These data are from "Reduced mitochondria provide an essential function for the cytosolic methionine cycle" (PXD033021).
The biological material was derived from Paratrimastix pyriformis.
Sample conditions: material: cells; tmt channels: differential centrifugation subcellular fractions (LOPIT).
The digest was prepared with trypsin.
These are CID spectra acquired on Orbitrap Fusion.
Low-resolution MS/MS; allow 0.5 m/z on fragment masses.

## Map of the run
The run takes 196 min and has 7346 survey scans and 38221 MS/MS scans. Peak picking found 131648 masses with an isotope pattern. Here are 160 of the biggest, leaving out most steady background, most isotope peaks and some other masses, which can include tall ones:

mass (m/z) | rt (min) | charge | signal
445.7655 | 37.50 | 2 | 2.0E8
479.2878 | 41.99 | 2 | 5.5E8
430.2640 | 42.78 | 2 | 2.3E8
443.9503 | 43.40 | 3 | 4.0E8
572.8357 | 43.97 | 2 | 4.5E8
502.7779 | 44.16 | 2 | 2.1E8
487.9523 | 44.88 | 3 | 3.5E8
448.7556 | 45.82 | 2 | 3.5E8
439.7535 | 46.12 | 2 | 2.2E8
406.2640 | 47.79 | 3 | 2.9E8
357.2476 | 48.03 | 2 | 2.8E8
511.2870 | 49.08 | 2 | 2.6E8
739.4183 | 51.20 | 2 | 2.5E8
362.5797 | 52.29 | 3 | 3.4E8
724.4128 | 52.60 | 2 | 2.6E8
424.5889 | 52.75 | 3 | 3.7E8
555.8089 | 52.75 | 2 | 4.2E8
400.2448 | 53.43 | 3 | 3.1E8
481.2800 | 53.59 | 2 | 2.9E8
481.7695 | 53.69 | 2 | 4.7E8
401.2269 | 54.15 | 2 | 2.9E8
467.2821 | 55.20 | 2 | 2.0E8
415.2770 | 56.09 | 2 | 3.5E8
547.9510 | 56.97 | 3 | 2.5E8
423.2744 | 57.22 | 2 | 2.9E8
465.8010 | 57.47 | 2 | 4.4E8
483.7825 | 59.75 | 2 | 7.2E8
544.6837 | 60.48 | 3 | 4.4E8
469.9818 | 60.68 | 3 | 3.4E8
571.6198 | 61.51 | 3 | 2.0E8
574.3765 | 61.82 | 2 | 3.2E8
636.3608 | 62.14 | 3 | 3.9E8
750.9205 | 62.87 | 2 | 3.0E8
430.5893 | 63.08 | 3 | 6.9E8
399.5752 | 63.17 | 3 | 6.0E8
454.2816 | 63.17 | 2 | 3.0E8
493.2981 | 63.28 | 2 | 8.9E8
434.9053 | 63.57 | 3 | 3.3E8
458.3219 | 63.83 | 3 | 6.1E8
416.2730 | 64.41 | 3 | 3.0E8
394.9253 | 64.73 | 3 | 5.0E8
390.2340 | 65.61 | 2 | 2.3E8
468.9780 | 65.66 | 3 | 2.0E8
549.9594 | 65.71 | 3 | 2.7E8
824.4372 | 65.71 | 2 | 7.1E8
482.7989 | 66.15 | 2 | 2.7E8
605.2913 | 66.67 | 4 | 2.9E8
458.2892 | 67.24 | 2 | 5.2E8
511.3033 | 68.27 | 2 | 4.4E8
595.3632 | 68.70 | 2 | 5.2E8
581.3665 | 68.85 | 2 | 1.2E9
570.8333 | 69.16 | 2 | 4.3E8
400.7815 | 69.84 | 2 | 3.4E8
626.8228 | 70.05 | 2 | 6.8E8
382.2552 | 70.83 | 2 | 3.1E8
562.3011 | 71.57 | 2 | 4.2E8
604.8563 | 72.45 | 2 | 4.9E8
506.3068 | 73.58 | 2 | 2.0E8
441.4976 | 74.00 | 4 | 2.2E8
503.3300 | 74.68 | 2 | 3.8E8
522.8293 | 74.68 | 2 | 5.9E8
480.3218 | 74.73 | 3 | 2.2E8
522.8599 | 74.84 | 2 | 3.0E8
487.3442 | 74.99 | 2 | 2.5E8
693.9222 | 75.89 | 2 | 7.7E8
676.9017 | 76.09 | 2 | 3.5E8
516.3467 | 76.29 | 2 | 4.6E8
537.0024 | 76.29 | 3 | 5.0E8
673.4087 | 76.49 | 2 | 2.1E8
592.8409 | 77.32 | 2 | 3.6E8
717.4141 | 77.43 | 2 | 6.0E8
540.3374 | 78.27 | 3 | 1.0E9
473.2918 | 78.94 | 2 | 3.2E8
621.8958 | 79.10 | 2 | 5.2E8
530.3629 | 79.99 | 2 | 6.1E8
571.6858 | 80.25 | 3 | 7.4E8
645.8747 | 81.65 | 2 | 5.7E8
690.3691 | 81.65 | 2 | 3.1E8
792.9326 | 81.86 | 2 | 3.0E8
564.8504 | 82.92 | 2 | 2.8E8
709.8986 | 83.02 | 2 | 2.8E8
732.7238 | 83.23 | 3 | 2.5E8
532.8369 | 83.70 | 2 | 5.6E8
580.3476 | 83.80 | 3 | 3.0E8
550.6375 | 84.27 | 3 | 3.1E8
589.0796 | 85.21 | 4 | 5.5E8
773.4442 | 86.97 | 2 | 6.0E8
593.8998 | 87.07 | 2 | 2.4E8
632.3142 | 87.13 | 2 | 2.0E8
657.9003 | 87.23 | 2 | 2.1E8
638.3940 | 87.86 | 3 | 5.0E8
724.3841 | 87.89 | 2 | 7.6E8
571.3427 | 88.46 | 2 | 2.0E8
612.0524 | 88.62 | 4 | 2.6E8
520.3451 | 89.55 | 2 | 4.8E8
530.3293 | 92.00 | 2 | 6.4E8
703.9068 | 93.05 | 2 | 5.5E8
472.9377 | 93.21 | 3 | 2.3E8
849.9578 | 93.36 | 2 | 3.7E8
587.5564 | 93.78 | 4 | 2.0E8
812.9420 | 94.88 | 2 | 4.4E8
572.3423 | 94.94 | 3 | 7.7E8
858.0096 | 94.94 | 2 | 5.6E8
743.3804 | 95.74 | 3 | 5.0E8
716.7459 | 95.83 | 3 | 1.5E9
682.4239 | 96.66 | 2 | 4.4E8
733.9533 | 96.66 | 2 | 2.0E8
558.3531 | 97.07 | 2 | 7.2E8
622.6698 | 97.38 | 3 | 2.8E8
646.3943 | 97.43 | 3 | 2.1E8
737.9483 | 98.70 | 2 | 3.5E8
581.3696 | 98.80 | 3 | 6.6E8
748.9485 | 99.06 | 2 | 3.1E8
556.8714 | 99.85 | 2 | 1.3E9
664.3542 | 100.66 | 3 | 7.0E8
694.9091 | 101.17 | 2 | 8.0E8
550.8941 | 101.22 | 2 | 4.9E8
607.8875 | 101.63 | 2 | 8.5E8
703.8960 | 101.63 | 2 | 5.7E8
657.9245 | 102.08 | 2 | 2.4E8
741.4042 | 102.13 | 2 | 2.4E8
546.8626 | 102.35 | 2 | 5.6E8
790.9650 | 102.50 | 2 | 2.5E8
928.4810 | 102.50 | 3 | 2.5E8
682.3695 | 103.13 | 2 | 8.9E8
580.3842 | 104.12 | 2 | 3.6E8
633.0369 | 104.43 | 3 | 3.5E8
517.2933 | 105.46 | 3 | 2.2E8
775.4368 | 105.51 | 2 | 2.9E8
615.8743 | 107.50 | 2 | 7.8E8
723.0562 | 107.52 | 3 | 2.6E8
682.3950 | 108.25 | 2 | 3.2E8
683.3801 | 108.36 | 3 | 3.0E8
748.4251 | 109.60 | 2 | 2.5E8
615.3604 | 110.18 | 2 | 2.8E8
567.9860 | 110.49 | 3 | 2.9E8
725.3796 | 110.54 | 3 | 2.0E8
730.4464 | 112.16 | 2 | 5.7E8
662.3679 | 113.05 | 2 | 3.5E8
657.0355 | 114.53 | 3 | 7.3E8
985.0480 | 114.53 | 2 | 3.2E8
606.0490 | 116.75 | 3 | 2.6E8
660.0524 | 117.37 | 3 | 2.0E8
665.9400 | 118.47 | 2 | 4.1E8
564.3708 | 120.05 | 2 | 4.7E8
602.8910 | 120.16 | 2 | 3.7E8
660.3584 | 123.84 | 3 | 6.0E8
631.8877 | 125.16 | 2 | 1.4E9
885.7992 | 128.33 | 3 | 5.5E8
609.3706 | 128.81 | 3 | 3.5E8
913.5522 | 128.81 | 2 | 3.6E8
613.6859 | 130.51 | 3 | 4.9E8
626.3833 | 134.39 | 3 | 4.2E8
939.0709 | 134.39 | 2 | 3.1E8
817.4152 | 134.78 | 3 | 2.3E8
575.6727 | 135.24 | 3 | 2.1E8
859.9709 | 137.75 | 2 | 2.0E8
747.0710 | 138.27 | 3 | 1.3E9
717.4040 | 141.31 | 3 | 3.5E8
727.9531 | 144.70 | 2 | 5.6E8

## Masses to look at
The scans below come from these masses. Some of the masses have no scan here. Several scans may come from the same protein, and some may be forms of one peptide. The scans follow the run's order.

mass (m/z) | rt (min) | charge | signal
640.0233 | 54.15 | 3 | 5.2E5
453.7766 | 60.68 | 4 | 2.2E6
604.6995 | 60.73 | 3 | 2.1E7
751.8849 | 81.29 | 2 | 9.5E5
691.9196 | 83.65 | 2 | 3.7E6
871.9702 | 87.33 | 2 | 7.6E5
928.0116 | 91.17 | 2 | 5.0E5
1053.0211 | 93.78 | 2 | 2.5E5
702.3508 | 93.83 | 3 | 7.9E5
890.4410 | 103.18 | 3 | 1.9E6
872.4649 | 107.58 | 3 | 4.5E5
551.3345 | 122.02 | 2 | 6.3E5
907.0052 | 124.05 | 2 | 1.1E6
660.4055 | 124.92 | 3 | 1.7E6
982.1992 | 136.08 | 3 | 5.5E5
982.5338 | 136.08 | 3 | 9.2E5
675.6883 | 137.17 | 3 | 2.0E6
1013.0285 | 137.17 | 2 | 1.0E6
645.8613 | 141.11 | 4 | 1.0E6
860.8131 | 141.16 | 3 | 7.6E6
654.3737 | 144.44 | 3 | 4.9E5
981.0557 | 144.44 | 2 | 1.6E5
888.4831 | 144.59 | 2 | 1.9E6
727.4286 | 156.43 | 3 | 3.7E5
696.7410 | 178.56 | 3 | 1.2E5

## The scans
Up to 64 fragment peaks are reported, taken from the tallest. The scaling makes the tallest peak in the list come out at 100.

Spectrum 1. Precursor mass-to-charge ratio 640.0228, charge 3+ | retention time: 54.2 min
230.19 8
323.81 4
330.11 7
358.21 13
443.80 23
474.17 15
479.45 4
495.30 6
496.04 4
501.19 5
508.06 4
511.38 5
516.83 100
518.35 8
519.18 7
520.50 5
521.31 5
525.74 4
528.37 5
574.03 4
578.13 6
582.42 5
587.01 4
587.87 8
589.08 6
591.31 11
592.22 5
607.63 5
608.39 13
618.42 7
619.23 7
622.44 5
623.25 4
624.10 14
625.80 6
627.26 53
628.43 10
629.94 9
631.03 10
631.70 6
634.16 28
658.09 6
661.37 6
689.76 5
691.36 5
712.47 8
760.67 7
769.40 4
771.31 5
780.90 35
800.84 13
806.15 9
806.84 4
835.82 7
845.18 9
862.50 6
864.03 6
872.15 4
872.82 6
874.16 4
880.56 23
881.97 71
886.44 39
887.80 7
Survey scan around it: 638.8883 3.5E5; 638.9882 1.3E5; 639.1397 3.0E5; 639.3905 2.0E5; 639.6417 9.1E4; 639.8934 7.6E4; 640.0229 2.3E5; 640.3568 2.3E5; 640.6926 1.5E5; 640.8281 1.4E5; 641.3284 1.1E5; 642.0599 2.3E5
Peptide call: [TMT6plex]-QHYLDVASENK[TMT6plex]R
Match probability: 99%
From: Thioredoxin reductase (PAPYR_1168, A0ABQ8US97)
Peak labels: y5 at 862.50, y7++ at 516.83, y9++ at 631.03, y10++ at 712.47, y11++ at 780.90, b1 at 358.21, b2 at 495.30, b4 at 771.31, b5 at 886.44, b5++ at 443.80, p-H2O+++ at 634.16

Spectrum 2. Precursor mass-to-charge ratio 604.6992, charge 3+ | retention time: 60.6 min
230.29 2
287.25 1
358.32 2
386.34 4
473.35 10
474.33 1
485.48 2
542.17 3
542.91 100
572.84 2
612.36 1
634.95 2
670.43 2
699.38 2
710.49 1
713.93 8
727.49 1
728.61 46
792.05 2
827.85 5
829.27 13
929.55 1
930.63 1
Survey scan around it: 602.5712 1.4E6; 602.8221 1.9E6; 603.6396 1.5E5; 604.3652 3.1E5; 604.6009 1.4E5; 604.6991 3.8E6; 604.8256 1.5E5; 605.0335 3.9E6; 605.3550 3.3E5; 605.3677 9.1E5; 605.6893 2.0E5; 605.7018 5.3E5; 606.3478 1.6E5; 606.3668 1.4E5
Peptide call: [TMT6plex]-GVPEK[TMT6plex]DPSAPK[TMT6plex]
Match probability: 99%
From: Thioredoxin reductase (PAPYR_1168, A0ABQ8US97)
Peak labels: y2 at 473.35, y5 at 728.61, y9++ at 713.93, b1 at 287.25, b2 at 386.34, b4 at 612.36, b6++ at 542.91, b9++ at 670.43, y2 iso1 at 474.33

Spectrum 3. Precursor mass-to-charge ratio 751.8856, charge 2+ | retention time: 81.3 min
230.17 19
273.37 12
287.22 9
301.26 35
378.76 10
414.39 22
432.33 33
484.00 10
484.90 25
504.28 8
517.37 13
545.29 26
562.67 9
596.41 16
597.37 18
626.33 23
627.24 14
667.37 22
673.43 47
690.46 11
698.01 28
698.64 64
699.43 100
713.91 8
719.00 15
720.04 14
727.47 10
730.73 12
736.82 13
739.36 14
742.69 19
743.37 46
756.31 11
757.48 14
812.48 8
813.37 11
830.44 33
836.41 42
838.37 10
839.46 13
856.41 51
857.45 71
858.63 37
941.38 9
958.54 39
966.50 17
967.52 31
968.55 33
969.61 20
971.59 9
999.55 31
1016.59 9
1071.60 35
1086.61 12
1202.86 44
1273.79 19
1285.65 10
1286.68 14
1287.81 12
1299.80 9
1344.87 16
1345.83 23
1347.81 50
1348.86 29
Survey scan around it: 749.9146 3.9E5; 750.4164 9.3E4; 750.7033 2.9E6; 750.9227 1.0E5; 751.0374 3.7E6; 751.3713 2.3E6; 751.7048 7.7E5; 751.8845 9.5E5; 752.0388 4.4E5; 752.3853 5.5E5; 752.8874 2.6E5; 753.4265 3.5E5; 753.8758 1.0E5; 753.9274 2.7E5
Peptide call: [TMT6plex]-AMLQYYSQGGR
Match probability: 99%
From: Polypyrimidine tract-binding protein 3 (PAPYR_3350, A0ABQ8USK8)
Peak labels: y5 at 504.28, y6 at 667.37, y7 at 830.44, y8 at 958.54, y9 at 1071.60, b1 at 301.26, b2 at 432.33, b3 at 545.29, b4 at 673.43, b5 at 836.41, b6 at 999.55, b7 at 1086.61, y7-NH3 at 813.37, b2-H2O at 414.39, a3 at 517.37, a6 at 971.59, p-H2O++ at 743.37

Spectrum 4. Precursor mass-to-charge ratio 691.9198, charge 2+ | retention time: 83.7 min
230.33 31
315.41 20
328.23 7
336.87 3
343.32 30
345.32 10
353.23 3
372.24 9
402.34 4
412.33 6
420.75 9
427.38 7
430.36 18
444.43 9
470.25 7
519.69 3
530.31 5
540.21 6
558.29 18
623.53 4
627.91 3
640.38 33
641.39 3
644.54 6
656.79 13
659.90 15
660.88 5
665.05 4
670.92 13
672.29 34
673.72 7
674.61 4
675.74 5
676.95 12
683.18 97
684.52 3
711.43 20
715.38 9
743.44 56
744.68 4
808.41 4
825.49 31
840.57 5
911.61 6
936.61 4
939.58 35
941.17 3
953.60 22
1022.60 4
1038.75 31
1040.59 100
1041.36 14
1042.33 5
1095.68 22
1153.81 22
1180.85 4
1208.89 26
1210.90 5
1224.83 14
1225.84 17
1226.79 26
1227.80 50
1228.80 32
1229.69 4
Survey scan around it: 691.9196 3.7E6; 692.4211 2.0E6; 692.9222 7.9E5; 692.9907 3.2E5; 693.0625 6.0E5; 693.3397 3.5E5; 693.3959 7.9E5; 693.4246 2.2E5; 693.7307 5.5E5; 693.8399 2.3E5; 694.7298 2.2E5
Peptide call: [TMT6plex]-LSQNAPVVGIR
Match probability: 99%
From: Polypyrimidine tract-binding protein 3 (PAPYR_3350, A0ABQ8USK8)
Peak labels: y3 at 345.32, y4 at 444.43, y6 at 640.38, y7 at 711.43, y8 at 825.49, y9 at 953.60, y10 at 1040.59, b1 at 343.32, b2 at 430.36, b3 at 558.29, b4 at 672.29, b5 at 743.44, b6 at 840.57, b7 at 939.58, b8 at 1038.75, b9 at 1095.68, b10 at 1208.89, y3-NH3 at 328.23, y4-NH3 at 427.38, y8-NH3 at 808.41, y9-NH3 at 936.61, y10-H2O at 1022.60, b2-H2O at 412.33, b3-H2O at 540.21, a1 at 315.41, a2 at 402.34, a3 at 530.31, a4 at 644.54, a7 at 911.61, a10 at 1180.85, p-H2O++ at 683.18, y6 iso1 at 641.39

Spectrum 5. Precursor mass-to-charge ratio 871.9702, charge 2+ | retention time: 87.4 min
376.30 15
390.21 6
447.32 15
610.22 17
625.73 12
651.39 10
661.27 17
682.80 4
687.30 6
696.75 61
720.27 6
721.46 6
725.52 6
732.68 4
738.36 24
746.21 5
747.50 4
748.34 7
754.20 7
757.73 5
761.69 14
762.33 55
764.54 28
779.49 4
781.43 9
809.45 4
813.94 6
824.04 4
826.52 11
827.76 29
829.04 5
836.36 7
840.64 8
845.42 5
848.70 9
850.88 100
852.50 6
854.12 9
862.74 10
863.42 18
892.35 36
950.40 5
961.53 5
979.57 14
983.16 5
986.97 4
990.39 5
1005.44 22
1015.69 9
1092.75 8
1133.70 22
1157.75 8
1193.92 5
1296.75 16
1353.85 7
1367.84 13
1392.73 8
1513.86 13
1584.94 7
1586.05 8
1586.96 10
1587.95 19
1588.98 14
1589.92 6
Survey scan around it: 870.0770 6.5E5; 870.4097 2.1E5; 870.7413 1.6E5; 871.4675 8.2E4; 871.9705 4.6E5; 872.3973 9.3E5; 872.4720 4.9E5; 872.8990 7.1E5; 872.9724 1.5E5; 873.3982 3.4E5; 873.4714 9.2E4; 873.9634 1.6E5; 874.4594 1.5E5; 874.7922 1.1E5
Peptide call: [TMT6plex]-C[Carbamidomethyl]C[Carbamidomethyl]TLQIQYAK[TMT6plex]
Match probability: 99%
From: Polypyrimidine tract-binding protein 3 (PAPYR_3350, A0ABQ8USK8)
Peak labels: y1 at 376.30, y2 at 447.32, y3 at 610.22, y4 at 738.36, y6 at 979.57, y7 at 1092.75, y8 at 1193.92, y9 at 1353.85, b1 at 390.21, b3 at 651.39, b4 at 764.54, b5 at 892.35, b6 at 1005.44, b7 at 1133.70, b8 at 1296.75, b9 at 1367.84, y4-NH3 at 721.46, y6-H2O at 961.53, b4-H2O at 746.21, p-H2O++ at 862.74

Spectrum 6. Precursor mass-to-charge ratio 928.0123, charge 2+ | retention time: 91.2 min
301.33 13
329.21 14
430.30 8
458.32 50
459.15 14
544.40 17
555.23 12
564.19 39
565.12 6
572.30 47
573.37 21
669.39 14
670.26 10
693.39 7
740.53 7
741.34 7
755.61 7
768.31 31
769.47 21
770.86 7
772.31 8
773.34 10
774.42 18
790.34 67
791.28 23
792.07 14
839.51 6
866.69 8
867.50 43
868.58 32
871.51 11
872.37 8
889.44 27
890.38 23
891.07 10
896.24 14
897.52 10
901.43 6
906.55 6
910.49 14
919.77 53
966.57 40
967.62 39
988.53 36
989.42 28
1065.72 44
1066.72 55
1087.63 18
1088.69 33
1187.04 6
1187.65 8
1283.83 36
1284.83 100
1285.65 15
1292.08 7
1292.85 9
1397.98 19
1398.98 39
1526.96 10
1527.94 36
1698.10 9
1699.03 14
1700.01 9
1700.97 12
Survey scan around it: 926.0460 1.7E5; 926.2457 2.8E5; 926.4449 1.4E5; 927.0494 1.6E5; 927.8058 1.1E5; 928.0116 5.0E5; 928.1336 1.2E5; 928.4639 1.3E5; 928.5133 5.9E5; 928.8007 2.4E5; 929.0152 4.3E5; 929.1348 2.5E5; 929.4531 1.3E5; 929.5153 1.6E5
Peptide call: [TMT6plex]-VENPVVVVPEGSTSGR
Match probability: 99%
From: Vacuolar protein sorting-associated protein 13C (PAPYR_3398, A0ABQ8UUH1)
Peak labels: y6 at 564.19, y7 at 693.39, y8 at 790.34, y9 at 889.44, y10 at 988.53, y11 at 1087.63, y13 at 1283.83, y15 at 1526.96, b1 at 329.21, b2 at 458.32, b3 at 572.30, b4 at 669.39, b5 at 768.31, b6 at 867.50, b7 at 966.57, b8 at 1065.72, y8-H2O at 772.31, y8-NH3 at 773.34, y9-H2O at 871.51, b3-NH3 at 555.23, a1 at 301.33, a2 at 430.30, a5 at 740.53, a6 at 839.51, a3 or y11++ at 544.40, b2 iso1 at 459.15, y6 iso1 at 565.12, b3 iso1 at 573.37, y8 iso1 at 791.28, y10 iso1 at 989.42

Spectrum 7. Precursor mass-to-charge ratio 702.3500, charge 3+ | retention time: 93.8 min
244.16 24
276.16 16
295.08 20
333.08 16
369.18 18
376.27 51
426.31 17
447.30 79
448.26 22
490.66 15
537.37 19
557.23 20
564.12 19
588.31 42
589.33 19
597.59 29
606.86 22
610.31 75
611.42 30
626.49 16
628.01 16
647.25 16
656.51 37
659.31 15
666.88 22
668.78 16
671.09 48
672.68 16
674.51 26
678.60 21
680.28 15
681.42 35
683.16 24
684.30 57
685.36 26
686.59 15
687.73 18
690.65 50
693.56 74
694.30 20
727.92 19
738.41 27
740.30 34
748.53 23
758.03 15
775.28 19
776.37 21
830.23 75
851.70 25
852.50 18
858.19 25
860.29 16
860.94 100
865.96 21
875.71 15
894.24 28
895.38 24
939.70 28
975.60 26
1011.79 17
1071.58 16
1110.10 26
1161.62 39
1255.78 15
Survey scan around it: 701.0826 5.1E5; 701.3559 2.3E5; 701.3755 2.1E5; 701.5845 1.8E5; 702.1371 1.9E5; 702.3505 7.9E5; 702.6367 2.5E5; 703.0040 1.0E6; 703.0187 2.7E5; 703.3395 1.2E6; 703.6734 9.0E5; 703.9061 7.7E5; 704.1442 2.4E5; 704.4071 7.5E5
Against scan 5, this peptide measures about 362.10 Da heavier. Shared peaks include scan 5's y1, y2, y3 and y4.
Peptide call: NIYSNC[Carbamidomethyl]C[Carbamidomethyl]TLQIQYAK[TMT6plex]
Match probability: 99%
From: Polypyrimidine tract-binding protein 3 (PAPYR_3350, A0ABQ8USK8)
Peak labels: y1 at 376.27, y2 at 447.30, y3 at 610.31, y4 at 738.41, y5++ at 426.31, y8++ at 597.59, y12++ at 858.19, y13++ at 939.70, b10++ at 628.01, b11++ at 684.30, b13++ at 830.23, b12++ or y10-H2O++ at 748.53, y2 iso1 at 448.26, y3 iso1 at 611.42

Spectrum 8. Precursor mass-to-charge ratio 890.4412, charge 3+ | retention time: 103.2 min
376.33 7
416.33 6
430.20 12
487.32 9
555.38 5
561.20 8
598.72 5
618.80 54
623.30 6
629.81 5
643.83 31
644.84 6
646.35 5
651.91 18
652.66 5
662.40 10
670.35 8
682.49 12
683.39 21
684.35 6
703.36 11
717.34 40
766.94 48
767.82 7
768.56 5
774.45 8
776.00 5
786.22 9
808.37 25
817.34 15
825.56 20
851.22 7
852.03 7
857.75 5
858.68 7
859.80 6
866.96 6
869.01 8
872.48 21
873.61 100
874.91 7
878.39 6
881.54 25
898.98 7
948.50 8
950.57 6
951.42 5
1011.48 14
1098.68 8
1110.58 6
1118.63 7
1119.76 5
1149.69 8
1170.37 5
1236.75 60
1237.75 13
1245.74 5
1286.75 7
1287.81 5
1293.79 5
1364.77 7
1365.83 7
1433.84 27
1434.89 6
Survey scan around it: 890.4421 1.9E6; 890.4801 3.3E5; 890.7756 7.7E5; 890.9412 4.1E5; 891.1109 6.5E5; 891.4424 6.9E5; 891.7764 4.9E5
Peptide call: [TMT6plex]-TPAFQVPQM[Oxidation]GMPQGEYGNDK[TMT6plex]
Match probability: 90%
Alternative assignments: [TMT6plex]-TPAFQVPQMGM[Oxidation]PQGEYGNDK[TMT6plex], 5%
Positional isomers that this scan does not fully resolve.
From: Polypyrimidine tract-binding protein 3 (PAPYR_3350, A0ABQ8USK8)
Peak labels for the leading candidate: y1 at 376.33, y4 at 662.40, y5 at 825.56, y7 at 1011.48, y9 at 1236.75, y9++ at 618.80, y12++ at 786.22, y14++ at 898.98, y15++ at 948.50, y19++ at 1170.37, b4 at 646.35, b5 at 774.45, b6 at 873.61, b8 at 1098.68, b9 at 1245.74, b10++ at 651.91, b11 at 1433.84, b11++ at 717.34, b14++ at 858.68, y9 iso1 at 1237.75, b11 iso1 at 1434.89

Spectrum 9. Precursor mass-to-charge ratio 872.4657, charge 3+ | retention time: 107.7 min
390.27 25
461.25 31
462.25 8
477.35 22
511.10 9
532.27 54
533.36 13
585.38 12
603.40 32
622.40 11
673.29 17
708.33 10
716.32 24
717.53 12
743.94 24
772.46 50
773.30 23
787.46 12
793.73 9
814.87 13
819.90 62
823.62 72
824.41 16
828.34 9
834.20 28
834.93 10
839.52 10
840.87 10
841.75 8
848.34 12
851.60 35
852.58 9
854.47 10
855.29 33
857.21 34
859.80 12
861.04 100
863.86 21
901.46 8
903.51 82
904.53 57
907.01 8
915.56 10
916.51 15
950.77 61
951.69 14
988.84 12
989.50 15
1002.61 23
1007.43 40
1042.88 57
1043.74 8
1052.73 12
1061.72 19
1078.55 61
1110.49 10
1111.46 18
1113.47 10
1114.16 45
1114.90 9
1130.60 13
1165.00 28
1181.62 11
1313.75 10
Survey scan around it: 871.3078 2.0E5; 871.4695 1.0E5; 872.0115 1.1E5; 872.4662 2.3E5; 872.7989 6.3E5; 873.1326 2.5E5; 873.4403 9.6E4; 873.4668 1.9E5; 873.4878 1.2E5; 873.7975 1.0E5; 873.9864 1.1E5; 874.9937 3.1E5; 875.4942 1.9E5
Peptide call: [TMT6plex]-ATSIAVMPASQQAQSQALAAATGGR
Match probability: 99%
From: Vacuolar protein sorting-associated protein 13C (PAPYR_3398, A0ABQ8UUH1)
Peak labels: y4 at 390.27, y5 at 461.25, y6 at 532.27, y7 at 603.40, y8 at 716.32, y9 at 787.46, y10 at 915.56, y11 at 1002.61, y12 at 1130.60, y18++ at 857.21, b5 at 673.29, b6 at 772.46, b7 at 903.51, b17++ at 950.77, b19++ at 1042.88, b20++ at 1078.55, y7-H2O or b4-NH3 at 585.38, y21++ or b18++ at 1007.43, y5 iso1 at 462.25, y6 iso1 at 533.36, b6 iso1 at 773.30, b7 iso1 at 904.53

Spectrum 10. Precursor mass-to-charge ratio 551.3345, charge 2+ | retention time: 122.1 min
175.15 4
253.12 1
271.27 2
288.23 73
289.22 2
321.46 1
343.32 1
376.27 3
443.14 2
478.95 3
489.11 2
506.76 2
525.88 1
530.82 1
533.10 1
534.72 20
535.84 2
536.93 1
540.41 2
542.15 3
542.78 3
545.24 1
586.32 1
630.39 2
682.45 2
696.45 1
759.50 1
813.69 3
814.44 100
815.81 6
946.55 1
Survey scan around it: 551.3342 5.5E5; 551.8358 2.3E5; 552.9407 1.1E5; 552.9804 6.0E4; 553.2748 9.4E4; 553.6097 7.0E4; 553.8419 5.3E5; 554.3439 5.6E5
Peptide call: [TMT6plex]-LGWLDIR
Match probability: 55%
Alternative assignments: none of these, 45%
From: Uncharacterized protein (PAPYR_8899, A0ABQ8U9K0), if the peptide is right
Peak labels: y1 at 175.15, y2 at 288.23, b1 at 343.32, b5 at 814.44, y2-NH3 at 271.27

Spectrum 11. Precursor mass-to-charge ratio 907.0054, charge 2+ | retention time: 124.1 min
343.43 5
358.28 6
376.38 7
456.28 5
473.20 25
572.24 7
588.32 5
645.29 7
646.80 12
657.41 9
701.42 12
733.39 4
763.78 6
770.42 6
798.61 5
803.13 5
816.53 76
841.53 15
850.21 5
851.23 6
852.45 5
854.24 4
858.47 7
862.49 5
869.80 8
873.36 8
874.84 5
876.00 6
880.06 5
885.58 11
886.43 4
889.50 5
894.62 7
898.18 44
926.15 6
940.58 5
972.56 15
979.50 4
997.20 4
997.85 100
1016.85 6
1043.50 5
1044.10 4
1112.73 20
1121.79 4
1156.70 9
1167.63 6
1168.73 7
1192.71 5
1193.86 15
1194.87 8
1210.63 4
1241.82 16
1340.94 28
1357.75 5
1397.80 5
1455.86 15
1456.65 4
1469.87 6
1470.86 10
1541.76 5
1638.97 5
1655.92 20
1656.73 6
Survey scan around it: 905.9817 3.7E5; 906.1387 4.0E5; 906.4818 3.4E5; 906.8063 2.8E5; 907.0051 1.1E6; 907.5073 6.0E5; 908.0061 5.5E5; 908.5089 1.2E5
Peptide call: [TMT6plex]-QDVEDGVALGALGALR
Match probability: 99%
From: Cilia- and flagella-associated protein 157 (PAPYR_6818, A0ABQ8UEL0)
Peak labels: y7 at 657.41, y8 at 770.42, y9 at 841.53, y10 at 940.58, y11 at 997.85, y12 at 1112.73, y13 at 1241.82, y14 at 1340.94, y15 at 1455.86, b1 at 358.28, b2 at 473.20, b3 at 572.24, b4 at 701.42, b5 at 816.53, b6 at 873.36, b7 at 972.56, b8 at 1043.50, b9 at 1156.70, b12 at 1397.80, b15 at 1638.97, b2-NH3 at 456.28, b5-H2O at 798.61, p-H2O++ at 898.18

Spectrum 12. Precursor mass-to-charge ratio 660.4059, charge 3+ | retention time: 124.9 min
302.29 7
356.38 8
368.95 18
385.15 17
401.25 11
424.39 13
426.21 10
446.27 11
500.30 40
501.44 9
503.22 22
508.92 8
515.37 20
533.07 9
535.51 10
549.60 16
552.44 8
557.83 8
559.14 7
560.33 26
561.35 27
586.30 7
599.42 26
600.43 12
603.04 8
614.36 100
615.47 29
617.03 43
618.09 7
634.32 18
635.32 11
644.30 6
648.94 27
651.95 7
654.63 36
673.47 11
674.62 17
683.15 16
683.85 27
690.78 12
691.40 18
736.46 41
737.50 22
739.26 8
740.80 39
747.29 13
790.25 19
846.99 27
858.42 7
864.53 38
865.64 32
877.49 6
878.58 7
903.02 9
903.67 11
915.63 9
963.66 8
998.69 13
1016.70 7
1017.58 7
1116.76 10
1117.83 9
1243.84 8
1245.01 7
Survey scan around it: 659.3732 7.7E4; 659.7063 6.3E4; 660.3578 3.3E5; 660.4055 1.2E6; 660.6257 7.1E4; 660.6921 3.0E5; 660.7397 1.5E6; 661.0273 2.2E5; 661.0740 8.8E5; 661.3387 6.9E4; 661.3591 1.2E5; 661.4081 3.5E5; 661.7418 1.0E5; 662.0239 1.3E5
Peptide call: [TMT6plex]-TLAVPFGTVQHVVLLR
Match probability: 99%
From: Polypyrimidine tract-binding protein 3 (PAPYR_3350, A0ABQ8USK8)
Peak labels: y3 at 401.25, y4 at 500.30, y5 at 599.42, y6 at 736.46, y7 at 864.53, y8 at 963.66, y9++ at 533.07, y10++ at 561.35, y12++ at 683.85, b3 at 515.37, b4 at 614.36, b6 at 858.42, b7 at 915.63, b8 at 1016.70, b8++ at 508.92, b10 at 1243.84, b11++ at 690.78, b12++ at 740.80, b13++ at 790.25, b14++ at 846.99, b15++ at 903.02, y10-H2O++ at 552.44, b2-H2O at 426.21, a4 at 586.30, p-H2O+++ at 654.63, y4 iso1 at 501.44, y5 iso1 at 600.43, b4 iso1 at 615.47, y6 iso1 at 737.50, b10 iso1 at 1245.01

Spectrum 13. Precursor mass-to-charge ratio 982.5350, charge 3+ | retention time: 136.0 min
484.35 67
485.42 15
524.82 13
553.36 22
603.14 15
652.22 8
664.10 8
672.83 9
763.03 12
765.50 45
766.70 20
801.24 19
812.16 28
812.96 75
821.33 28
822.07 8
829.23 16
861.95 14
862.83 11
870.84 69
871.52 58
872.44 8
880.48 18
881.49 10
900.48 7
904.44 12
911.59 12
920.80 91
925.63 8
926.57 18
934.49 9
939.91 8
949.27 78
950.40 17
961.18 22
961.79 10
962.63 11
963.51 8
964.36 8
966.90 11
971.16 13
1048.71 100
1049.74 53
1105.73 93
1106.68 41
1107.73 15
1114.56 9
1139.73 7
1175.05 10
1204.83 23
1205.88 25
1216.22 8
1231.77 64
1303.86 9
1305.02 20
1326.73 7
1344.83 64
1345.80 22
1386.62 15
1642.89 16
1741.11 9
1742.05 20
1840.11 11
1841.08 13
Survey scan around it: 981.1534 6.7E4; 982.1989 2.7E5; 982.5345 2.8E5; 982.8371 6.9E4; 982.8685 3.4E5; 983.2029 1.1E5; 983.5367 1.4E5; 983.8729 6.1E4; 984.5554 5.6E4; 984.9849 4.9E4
Peptide call: [TMT6plex]-AVGPATDGTDTEPTVVVGPADPALPLVR isolated at M+1
Match probability: 90%
From: Vacuolar protein sorting-associated protein 13C (PAPYR_3398, A0ABQ8UUH1)
Peak labels: y4 at 484.35, y7 at 765.50, y10 at 1048.71, y10++ at 524.82, y11 at 1105.73, y11++ at 553.36, y12 at 1204.83, y12++ at 603.14, y13 at 1303.86, y16++ at 801.24, b10 at 1114.56, b12 at 1344.83, b16 at 1741.11, b16++ at 870.84, b17 at 1840.11, b17++ at 920.80, b18++ at 949.27, b23++ at 1175.05, b12-H2O at 1326.73, b14-H2O++ at 763.03, b16-H2O++ at 861.95, b17-H2O++ at 911.59, b18-H2O++ at 939.91, y8 or b8-H2O at 880.48, y4 iso1 at 485.42, y7 iso1 at 766.70, y10 iso1 at 1049.74, y11 iso1 at 1106.68, b12 iso1 at 1345.80, b17 iso1 at 1841.08

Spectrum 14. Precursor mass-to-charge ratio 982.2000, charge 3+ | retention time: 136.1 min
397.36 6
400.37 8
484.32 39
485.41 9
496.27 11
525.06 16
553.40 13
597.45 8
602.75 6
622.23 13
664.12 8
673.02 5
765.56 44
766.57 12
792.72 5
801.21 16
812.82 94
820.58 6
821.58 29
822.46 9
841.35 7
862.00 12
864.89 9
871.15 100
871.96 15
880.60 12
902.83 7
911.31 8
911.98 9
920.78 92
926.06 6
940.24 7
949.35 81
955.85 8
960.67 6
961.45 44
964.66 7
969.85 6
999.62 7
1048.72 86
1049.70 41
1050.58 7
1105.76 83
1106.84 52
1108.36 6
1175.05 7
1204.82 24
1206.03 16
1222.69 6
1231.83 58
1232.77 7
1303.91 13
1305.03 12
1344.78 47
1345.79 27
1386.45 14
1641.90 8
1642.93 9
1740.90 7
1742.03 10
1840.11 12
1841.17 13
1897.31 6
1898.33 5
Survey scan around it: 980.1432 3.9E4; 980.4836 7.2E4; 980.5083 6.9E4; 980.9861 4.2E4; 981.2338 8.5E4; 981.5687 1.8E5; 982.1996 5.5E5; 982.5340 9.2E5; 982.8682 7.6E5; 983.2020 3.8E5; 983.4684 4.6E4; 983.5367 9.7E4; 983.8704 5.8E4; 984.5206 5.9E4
Peptide call: [TMT6plex]-AVGPATDGTDTEPTVVVGPADPALPLVR
Match probability: 90%
From: Vacuolar protein sorting-associated protein 13C (PAPYR_3398, A0ABQ8UUH1)
Peak labels: y4 at 484.32, y7 at 765.56, y8 at 880.60, y10 at 1048.72, y10++ at 525.06, y11 at 1105.76, y11++ at 553.40, y12 at 1204.82, y13 at 1303.91, y16++ at 801.21, b2 at 400.37, b9 at 999.62, b12 at 1344.78, b12++ at 673.02, b15 at 1641.90, b15++ at 821.58, b16 at 1740.90, b16++ at 871.15, b17 at 1840.11, b17++ at 920.78, b18++ at 949.35, y19-H2O++ at 964.66, b15-H2O++ at 812.82, b16-H2O++ at 862.00, b18-H2O++ at 940.24, y4 iso1 at 485.41, y7 iso1 at 766.57, y10 iso1 at 1049.70, y11 iso1 at 1106.84, y13 iso1 at 1305.03, b12 iso1 at 1345.79, b15 iso1 at 1642.93, b17 iso1 at 1841.17

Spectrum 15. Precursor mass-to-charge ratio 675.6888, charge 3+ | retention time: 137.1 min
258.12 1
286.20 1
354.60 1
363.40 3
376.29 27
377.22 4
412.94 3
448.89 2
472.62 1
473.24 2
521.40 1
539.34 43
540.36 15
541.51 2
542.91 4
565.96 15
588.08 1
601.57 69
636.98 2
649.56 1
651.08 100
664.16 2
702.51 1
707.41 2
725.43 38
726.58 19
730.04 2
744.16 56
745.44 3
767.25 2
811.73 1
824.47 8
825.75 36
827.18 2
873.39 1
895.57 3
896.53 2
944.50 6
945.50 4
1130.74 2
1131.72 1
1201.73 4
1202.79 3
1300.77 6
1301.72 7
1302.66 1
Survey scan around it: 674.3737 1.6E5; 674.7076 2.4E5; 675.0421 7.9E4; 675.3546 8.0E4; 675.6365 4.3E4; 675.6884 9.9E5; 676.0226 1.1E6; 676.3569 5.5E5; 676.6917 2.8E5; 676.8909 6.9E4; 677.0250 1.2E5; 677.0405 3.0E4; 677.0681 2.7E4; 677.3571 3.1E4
Peptide call: [TMT6plex]-GGEDIGDAWAVWYK[TMT6plex]
Match probability: 99%
From: Uncharacterized protein (PAPYR_12597, A0ABQ8U1M0)
Peak labels: y1 at 376.29, y2 at 539.34, y3 at 725.43, y3++ at 363.40, y4 at 824.47, y4++ at 412.94, y5 at 895.57, b8 at 944.50, b9 at 1130.74, b9++ at 565.96, b10 at 1201.73, b10++ at 601.57, b11 at 1300.77, b11++ at 651.08, b12++ at 744.16, b13++ at 825.75, y1 iso1 at 377.22, y2 iso1 at 540.36, y3 iso1 at 726.58, y5 iso1 at 896.53, b8 iso1 at 945.50, b9 iso1 at 1131.72, b10 iso1 at 1202.79

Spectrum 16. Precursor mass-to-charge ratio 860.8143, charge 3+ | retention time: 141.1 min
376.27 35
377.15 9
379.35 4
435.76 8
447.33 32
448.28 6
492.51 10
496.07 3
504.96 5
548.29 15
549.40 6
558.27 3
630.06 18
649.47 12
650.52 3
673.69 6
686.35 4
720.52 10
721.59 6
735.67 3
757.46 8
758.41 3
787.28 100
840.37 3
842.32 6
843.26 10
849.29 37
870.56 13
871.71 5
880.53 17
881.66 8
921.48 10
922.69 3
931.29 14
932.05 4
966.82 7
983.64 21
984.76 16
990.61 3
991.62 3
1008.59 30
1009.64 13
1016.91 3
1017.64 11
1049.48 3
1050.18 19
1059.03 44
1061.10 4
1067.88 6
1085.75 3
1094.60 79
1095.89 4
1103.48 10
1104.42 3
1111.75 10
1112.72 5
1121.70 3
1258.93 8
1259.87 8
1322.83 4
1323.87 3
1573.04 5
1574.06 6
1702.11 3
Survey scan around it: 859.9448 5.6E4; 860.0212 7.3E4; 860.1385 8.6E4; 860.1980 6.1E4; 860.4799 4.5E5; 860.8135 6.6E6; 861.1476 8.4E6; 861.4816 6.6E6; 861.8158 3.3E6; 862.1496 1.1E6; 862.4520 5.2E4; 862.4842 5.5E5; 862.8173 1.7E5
Peptide call: [TMT6plex]-SAGLQALIQFSNIQC[Carbamidomethyl]ATTAK[TMT6plex]
Match probability: 99%
From: Polypyrimidine tract-binding protein 3 (PAPYR_3350, A0ABQ8USK8)
Peak labels: y1 at 376.27, y2 at 447.33, y3 at 548.29, y4 at 649.47, y5 at 720.52, y6 at 880.53, y7 at 1008.59, y7++ at 504.96, y8 at 1121.70, y10 at 1322.83, y11++ at 735.67, b4 at 558.27, b5 at 686.35, b6 at 757.46, b7 at 870.56, b8 at 983.64, b8++ at 492.51, b9 at 1111.75, b10++ at 630.06, b13 at 1573.04, b13++ at 787.28, b15++ at 931.29, b19++ at 1103.48, y7-H2O at 990.61, y1 iso1 at 377.15, y2 iso1 at 448.28, y3 iso1 at 549.40, y4 iso1 at 650.52, b6 iso1 at 758.41, b7 iso1 at 871.71, y6 iso1 at 881.66, b8 iso1 at 984.76, y7 iso1 at 1009.64, b9 iso1 at 1112.72, y10 iso1 at 1323.87

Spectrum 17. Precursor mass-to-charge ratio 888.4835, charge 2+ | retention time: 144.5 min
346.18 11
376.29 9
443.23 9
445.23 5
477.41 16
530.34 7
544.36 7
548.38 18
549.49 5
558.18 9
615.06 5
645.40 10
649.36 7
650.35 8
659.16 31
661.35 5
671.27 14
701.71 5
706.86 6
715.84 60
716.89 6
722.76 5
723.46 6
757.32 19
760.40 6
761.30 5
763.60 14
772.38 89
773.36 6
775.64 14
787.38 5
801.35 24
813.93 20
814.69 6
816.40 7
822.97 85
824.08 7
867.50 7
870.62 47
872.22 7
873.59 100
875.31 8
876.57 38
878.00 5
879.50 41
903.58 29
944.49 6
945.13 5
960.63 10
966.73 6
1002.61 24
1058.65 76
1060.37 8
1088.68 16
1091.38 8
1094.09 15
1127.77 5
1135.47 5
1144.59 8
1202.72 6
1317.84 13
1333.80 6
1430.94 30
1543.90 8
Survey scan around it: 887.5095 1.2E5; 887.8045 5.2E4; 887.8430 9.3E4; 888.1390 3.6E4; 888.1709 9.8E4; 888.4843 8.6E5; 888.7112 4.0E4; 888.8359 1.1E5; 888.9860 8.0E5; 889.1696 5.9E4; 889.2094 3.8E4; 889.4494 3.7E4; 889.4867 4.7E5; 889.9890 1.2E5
Peptide call: [TMT6plex]-NVTTDISQNDILTL
Match probability: 99%
From: Polypyrimidine tract-binding protein 3 (PAPYR_3350, A0ABQ8USK8)
Peak labels: y3 at 346.18, y7 at 816.40, y8 at 903.58, y12 at 1333.80, b2 at 443.23, b3 at 544.36, b4 at 645.40, b5 at 760.40, b6 at 873.59, b7 at 960.63, b8 at 1088.68, b9 at 1202.72, b10 at 1317.84, b11 at 1430.94, b12 at 1543.90, p-H2O++ at 879.50

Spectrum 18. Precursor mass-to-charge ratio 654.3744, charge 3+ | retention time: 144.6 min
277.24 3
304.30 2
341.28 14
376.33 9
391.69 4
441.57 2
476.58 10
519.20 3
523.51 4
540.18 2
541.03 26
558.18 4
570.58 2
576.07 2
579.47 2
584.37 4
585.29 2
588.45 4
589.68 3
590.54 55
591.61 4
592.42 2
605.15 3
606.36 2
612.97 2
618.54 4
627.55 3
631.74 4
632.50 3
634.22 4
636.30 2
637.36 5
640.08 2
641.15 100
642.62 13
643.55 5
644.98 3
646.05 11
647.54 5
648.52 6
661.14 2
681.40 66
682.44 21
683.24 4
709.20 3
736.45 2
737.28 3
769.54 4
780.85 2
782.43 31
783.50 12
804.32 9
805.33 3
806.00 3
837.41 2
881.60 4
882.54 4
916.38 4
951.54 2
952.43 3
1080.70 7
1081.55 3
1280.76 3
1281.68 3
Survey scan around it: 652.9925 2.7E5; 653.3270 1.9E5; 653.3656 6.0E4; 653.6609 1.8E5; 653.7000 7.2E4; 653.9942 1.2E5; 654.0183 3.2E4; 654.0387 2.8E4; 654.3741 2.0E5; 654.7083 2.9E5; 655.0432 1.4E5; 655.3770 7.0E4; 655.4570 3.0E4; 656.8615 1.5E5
Peptide call: [TMT6plex]-LSQVFFEVTPPALQR
Match probability: 99%
From: Vacuolar protein sorting-associated protein 13C (PAPYR_3398, A0ABQ8UUH1)
Peak labels: y5 at 584.37, y6 at 681.40, y6++ at 341.28, y7 at 782.43, y7++ at 391.69, y8 at 881.60, y10++ at 579.47, b5 at 804.32, b6 at 951.54, b6++ at 476.58, b7 at 1080.70, b7++ at 541.03, b8++ at 590.54, b9 at 1280.76, b9++ at 641.15, y6 iso1 at 682.44, y7 iso1 at 783.50, b5 iso1 at 805.33, b7 iso1 at 1081.55

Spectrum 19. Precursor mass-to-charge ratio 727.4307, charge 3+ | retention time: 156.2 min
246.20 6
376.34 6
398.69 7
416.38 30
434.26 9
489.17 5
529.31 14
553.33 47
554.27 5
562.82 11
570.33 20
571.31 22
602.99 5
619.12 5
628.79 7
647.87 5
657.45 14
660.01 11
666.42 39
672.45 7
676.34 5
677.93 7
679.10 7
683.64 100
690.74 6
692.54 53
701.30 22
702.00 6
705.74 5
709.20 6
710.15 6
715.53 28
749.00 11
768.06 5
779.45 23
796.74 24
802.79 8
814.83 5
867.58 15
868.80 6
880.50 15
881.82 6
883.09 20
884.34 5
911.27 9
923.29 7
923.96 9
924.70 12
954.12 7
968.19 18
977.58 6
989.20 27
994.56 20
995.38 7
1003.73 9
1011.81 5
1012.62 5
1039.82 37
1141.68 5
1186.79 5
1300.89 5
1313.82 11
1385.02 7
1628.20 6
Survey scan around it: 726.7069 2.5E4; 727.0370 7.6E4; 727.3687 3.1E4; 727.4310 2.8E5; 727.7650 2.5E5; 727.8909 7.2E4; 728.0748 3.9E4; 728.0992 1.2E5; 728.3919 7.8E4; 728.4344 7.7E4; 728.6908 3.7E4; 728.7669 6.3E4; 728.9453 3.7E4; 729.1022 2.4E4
Peptide call: [TMT6plex]-LAGVIIAGDFNTLLHGIAR
Match probability: 99%
From: Endonuclease/exonuclease/phosphatase domain-containing protein (PAPYR_3151, A0ABQ8UQH1)
Peak labels: y2 at 246.20, y4 at 416.38, y5 at 553.33, y6 at 666.42, y7 at 779.45, y8 at 880.50, y9 at 994.56, y10 at 1141.68, y10++ at 571.31, y11++ at 628.79, y12 at 1313.82, y12++ at 657.45, y17++ at 884.34, b4 at 570.33, b5 at 683.64, b6 at 796.74, b7 at 867.58, b8 at 924.70, b9 at 1039.82, b10 at 1186.79, b11 at 1300.89, b12++ at 701.30, b14 at 1628.20, b14++ at 814.83, b15++ at 883.09, b17++ at 968.19, b18++ at 1003.73, y9-NH3 at 977.58, b13-H2O++ at 749.00, y10-NH3++ or y10-H2O++ at 562.82, b12-H2O++ or y13++ at 692.54, y5 iso1 at 554.27, y9 iso1 at 995.38

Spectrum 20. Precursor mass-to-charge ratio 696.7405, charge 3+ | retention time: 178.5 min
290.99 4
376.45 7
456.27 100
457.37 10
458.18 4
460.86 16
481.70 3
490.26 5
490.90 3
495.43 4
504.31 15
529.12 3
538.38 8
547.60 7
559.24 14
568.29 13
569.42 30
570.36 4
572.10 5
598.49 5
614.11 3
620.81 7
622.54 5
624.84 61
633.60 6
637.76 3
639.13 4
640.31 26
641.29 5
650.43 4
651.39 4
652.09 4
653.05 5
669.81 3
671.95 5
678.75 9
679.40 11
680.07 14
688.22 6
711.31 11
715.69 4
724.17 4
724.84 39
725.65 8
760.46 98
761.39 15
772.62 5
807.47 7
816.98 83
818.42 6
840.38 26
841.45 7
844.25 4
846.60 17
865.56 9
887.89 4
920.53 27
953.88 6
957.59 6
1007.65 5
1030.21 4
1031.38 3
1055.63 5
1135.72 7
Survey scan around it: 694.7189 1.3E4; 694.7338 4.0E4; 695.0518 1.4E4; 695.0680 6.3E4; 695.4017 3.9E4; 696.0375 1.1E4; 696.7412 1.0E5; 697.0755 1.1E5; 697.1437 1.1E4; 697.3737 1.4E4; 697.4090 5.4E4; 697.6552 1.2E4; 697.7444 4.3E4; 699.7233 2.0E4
Peptide call: [TMT6plex]-FLGPYLSQLEAALPALR
Match probability: 99%
From: Vacuolar protein sorting-associated protein 13C (PAPYR_3398, A0ABQ8UUH1)
Peak labels: y4 at 456.27, y5 at 569.42, y6 at 640.31, y7 at 711.31, y8 at 840.38, b2 at 490.26, b5 at 807.47, b6 at 920.53, b6++ at 460.86, b7 at 1007.65, b7++ at 504.31, b8 at 1135.72, b8++ at 568.29, b9++ at 624.84, b11++ at 724.84, b12++ at 760.46, b13++ at 816.98, b14++ at 865.56, b16++ at 957.59, b8-H2O++ at 559.24, y4 iso1 at 457.37, y5 iso1 at 570.36, y8 iso1 at 841.45

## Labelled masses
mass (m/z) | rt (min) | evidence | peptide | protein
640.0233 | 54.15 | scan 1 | [TMT6plex]-QHYLDVASENK[TMT6plex]R | Thioredoxin reductase (A0ABQ8US97)
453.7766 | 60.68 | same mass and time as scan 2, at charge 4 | [TMT6plex]-GVPEK[TMT6plex]DPSAPK[TMT6plex] | Thioredoxin reductase (A0ABQ8US97)
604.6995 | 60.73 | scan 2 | [TMT6plex]-GVPEK[TMT6plex]DPSAPK[TMT6plex] | Thioredoxin reductase (A0ABQ8US97)
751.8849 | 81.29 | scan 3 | [TMT6plex]-AMLQYYSQGGR | Polypyrimidine tract-binding protein 3 (A0ABQ8USK8)
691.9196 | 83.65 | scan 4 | [TMT6plex]-LSQNAPVVGIR | Polypyrimidine tract-binding protein 3 (A0ABQ8USK8)
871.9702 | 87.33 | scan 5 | [TMT6plex]-C[Carbamidomethyl]C[Carbamidomethyl]TLQIQYAK[TMT6plex] | Polypyrimidine tract-binding protein 3 (A0ABQ8USK8)
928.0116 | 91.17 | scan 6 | [TMT6plex]-VENPVVVVPEGSTSGR | Vacuolar protein sorting-associated protein 13C (A0ABQ8UUH1)
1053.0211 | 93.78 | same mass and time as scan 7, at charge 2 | NIYSNC[Carbamidomethyl]C[Carbamidomethyl]TLQIQYAK[TMT6plex] | Polypyrimidine tract-binding protein 3 (A0ABQ8USK8)
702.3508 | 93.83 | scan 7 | NIYSNC[Carbamidomethyl]C[Carbamidomethyl]TLQIQYAK[TMT6plex] | Polypyrimidine tract-binding protein 3 (A0ABQ8USK8)
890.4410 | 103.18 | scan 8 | [TMT6plex]-TPAFQVPQM[Oxidation]GMPQGEYGNDK[TMT6plex] (site uncertain) | Polypyrimidine tract-binding protein 3 (A0ABQ8USK8)
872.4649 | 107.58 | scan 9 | [TMT6plex]-ATSIAVMPASQQAQSQALAAATGGR | Vacuolar protein sorting-associated protein 13C (A0ABQ8UUH1)
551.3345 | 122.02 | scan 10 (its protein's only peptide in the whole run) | [TMT6plex]-LGWLDIR (uncertain) | Uncharacterized protein (A0ABQ8U9K0), if the peptide is right (rests on one peptide)
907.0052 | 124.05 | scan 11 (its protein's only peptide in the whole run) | [TMT6plex]-QDVEDGVALGALGALR | Cilia- and flagella-associated protein 157 (A0ABQ8UEL0) (rests on one peptide)
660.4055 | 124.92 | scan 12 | [TMT6plex]-TLAVPFGTVQHVVLLR | Polypyrimidine tract-binding protein 3 (A0ABQ8USK8)
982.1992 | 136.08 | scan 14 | [TMT6plex]-AVGPATDGTDTEPTVVVGPADPALPLVR | Vacuolar protein sorting-associated protein 13C (A0ABQ8UUH1)
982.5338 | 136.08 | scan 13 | [TMT6plex]-AVGPATDGTDTEPTVVVGPADPALPLVR isolated at M+1 | Vacuolar protein sorting-associated protein 13C (A0ABQ8UUH1)
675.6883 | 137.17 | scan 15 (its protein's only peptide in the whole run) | [TMT6plex]-GGEDIGDAWAVWYK[TMT6plex] | Uncharacterized protein (A0ABQ8U1M0) (rests on one peptide)
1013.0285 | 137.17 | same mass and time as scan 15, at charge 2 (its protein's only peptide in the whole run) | [TMT6plex]-GGEDIGDAWAVWYK[TMT6plex] | Uncharacterized protein (A0ABQ8U1M0) (rests on one peptide)
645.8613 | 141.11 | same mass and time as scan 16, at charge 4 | [TMT6plex]-SAGLQALIQFSNIQC[Carbamidomethyl]ATTAK[TMT6plex] | Polypyrimidine tract-binding protein 3 (A0ABQ8USK8)
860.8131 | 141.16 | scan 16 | [TMT6plex]-SAGLQALIQFSNIQC[Carbamidomethyl]ATTAK[TMT6plex] | Polypyrimidine tract-binding protein 3 (A0ABQ8USK8)
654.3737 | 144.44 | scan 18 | [TMT6plex]-LSQVFFEVTPPALQR | Vacuolar protein sorting-associated protein 13C (A0ABQ8UUH1)
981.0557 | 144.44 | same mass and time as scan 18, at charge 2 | [TMT6plex]-LSQVFFEVTPPALQR | Vacuolar protein sorting-associated protein 13C (A0ABQ8UUH1)
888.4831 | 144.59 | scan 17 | [TMT6plex]-NVTTDISQNDILTL | Polypyrimidine tract-binding protein 3 (A0ABQ8USK8)
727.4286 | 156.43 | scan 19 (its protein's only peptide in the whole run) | [TMT6plex]-LAGVIIAGDFNTLLHGIAR | Endonuclease/exonuclease/phosphatase domain-containing protein (A0ABQ8UQH1) (rests on one peptide)
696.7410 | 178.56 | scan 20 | [TMT6plex]-FLGPYLSQLEAALPALR | Vacuolar protein sorting-associated protein 13C (A0ABQ8UUH1)

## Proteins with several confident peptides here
- Scans 1 and 2: 2 peptides of Thioredoxin reductase (PAPYR_1168, A0ABQ8US97). These scans cover residues 81-91 and 137-148 of its 208 residues.
- Scans 3, 4, 5, 7, 8, 12, 16 and 17: 8 peptides of Polypyrimidine tract-binding protein 3 (PAPYR_3350, A0ABQ8USK8). These scans cover residues 27-54, 71-81, 157-176, 183-197, 224-243 and 379-389 of its 1048 residues.
- Scans 6, 9, 13, 14, 18 and 20: 5 peptides of Vacuolar protein sorting-associated protein 13C (PAPYR_3398, A0ABQ8UUH1). These scans cover residues 1060-1087, 1092-1106, 1491-1515, 1693-1708 and 2026-2042 of its 2314 residues.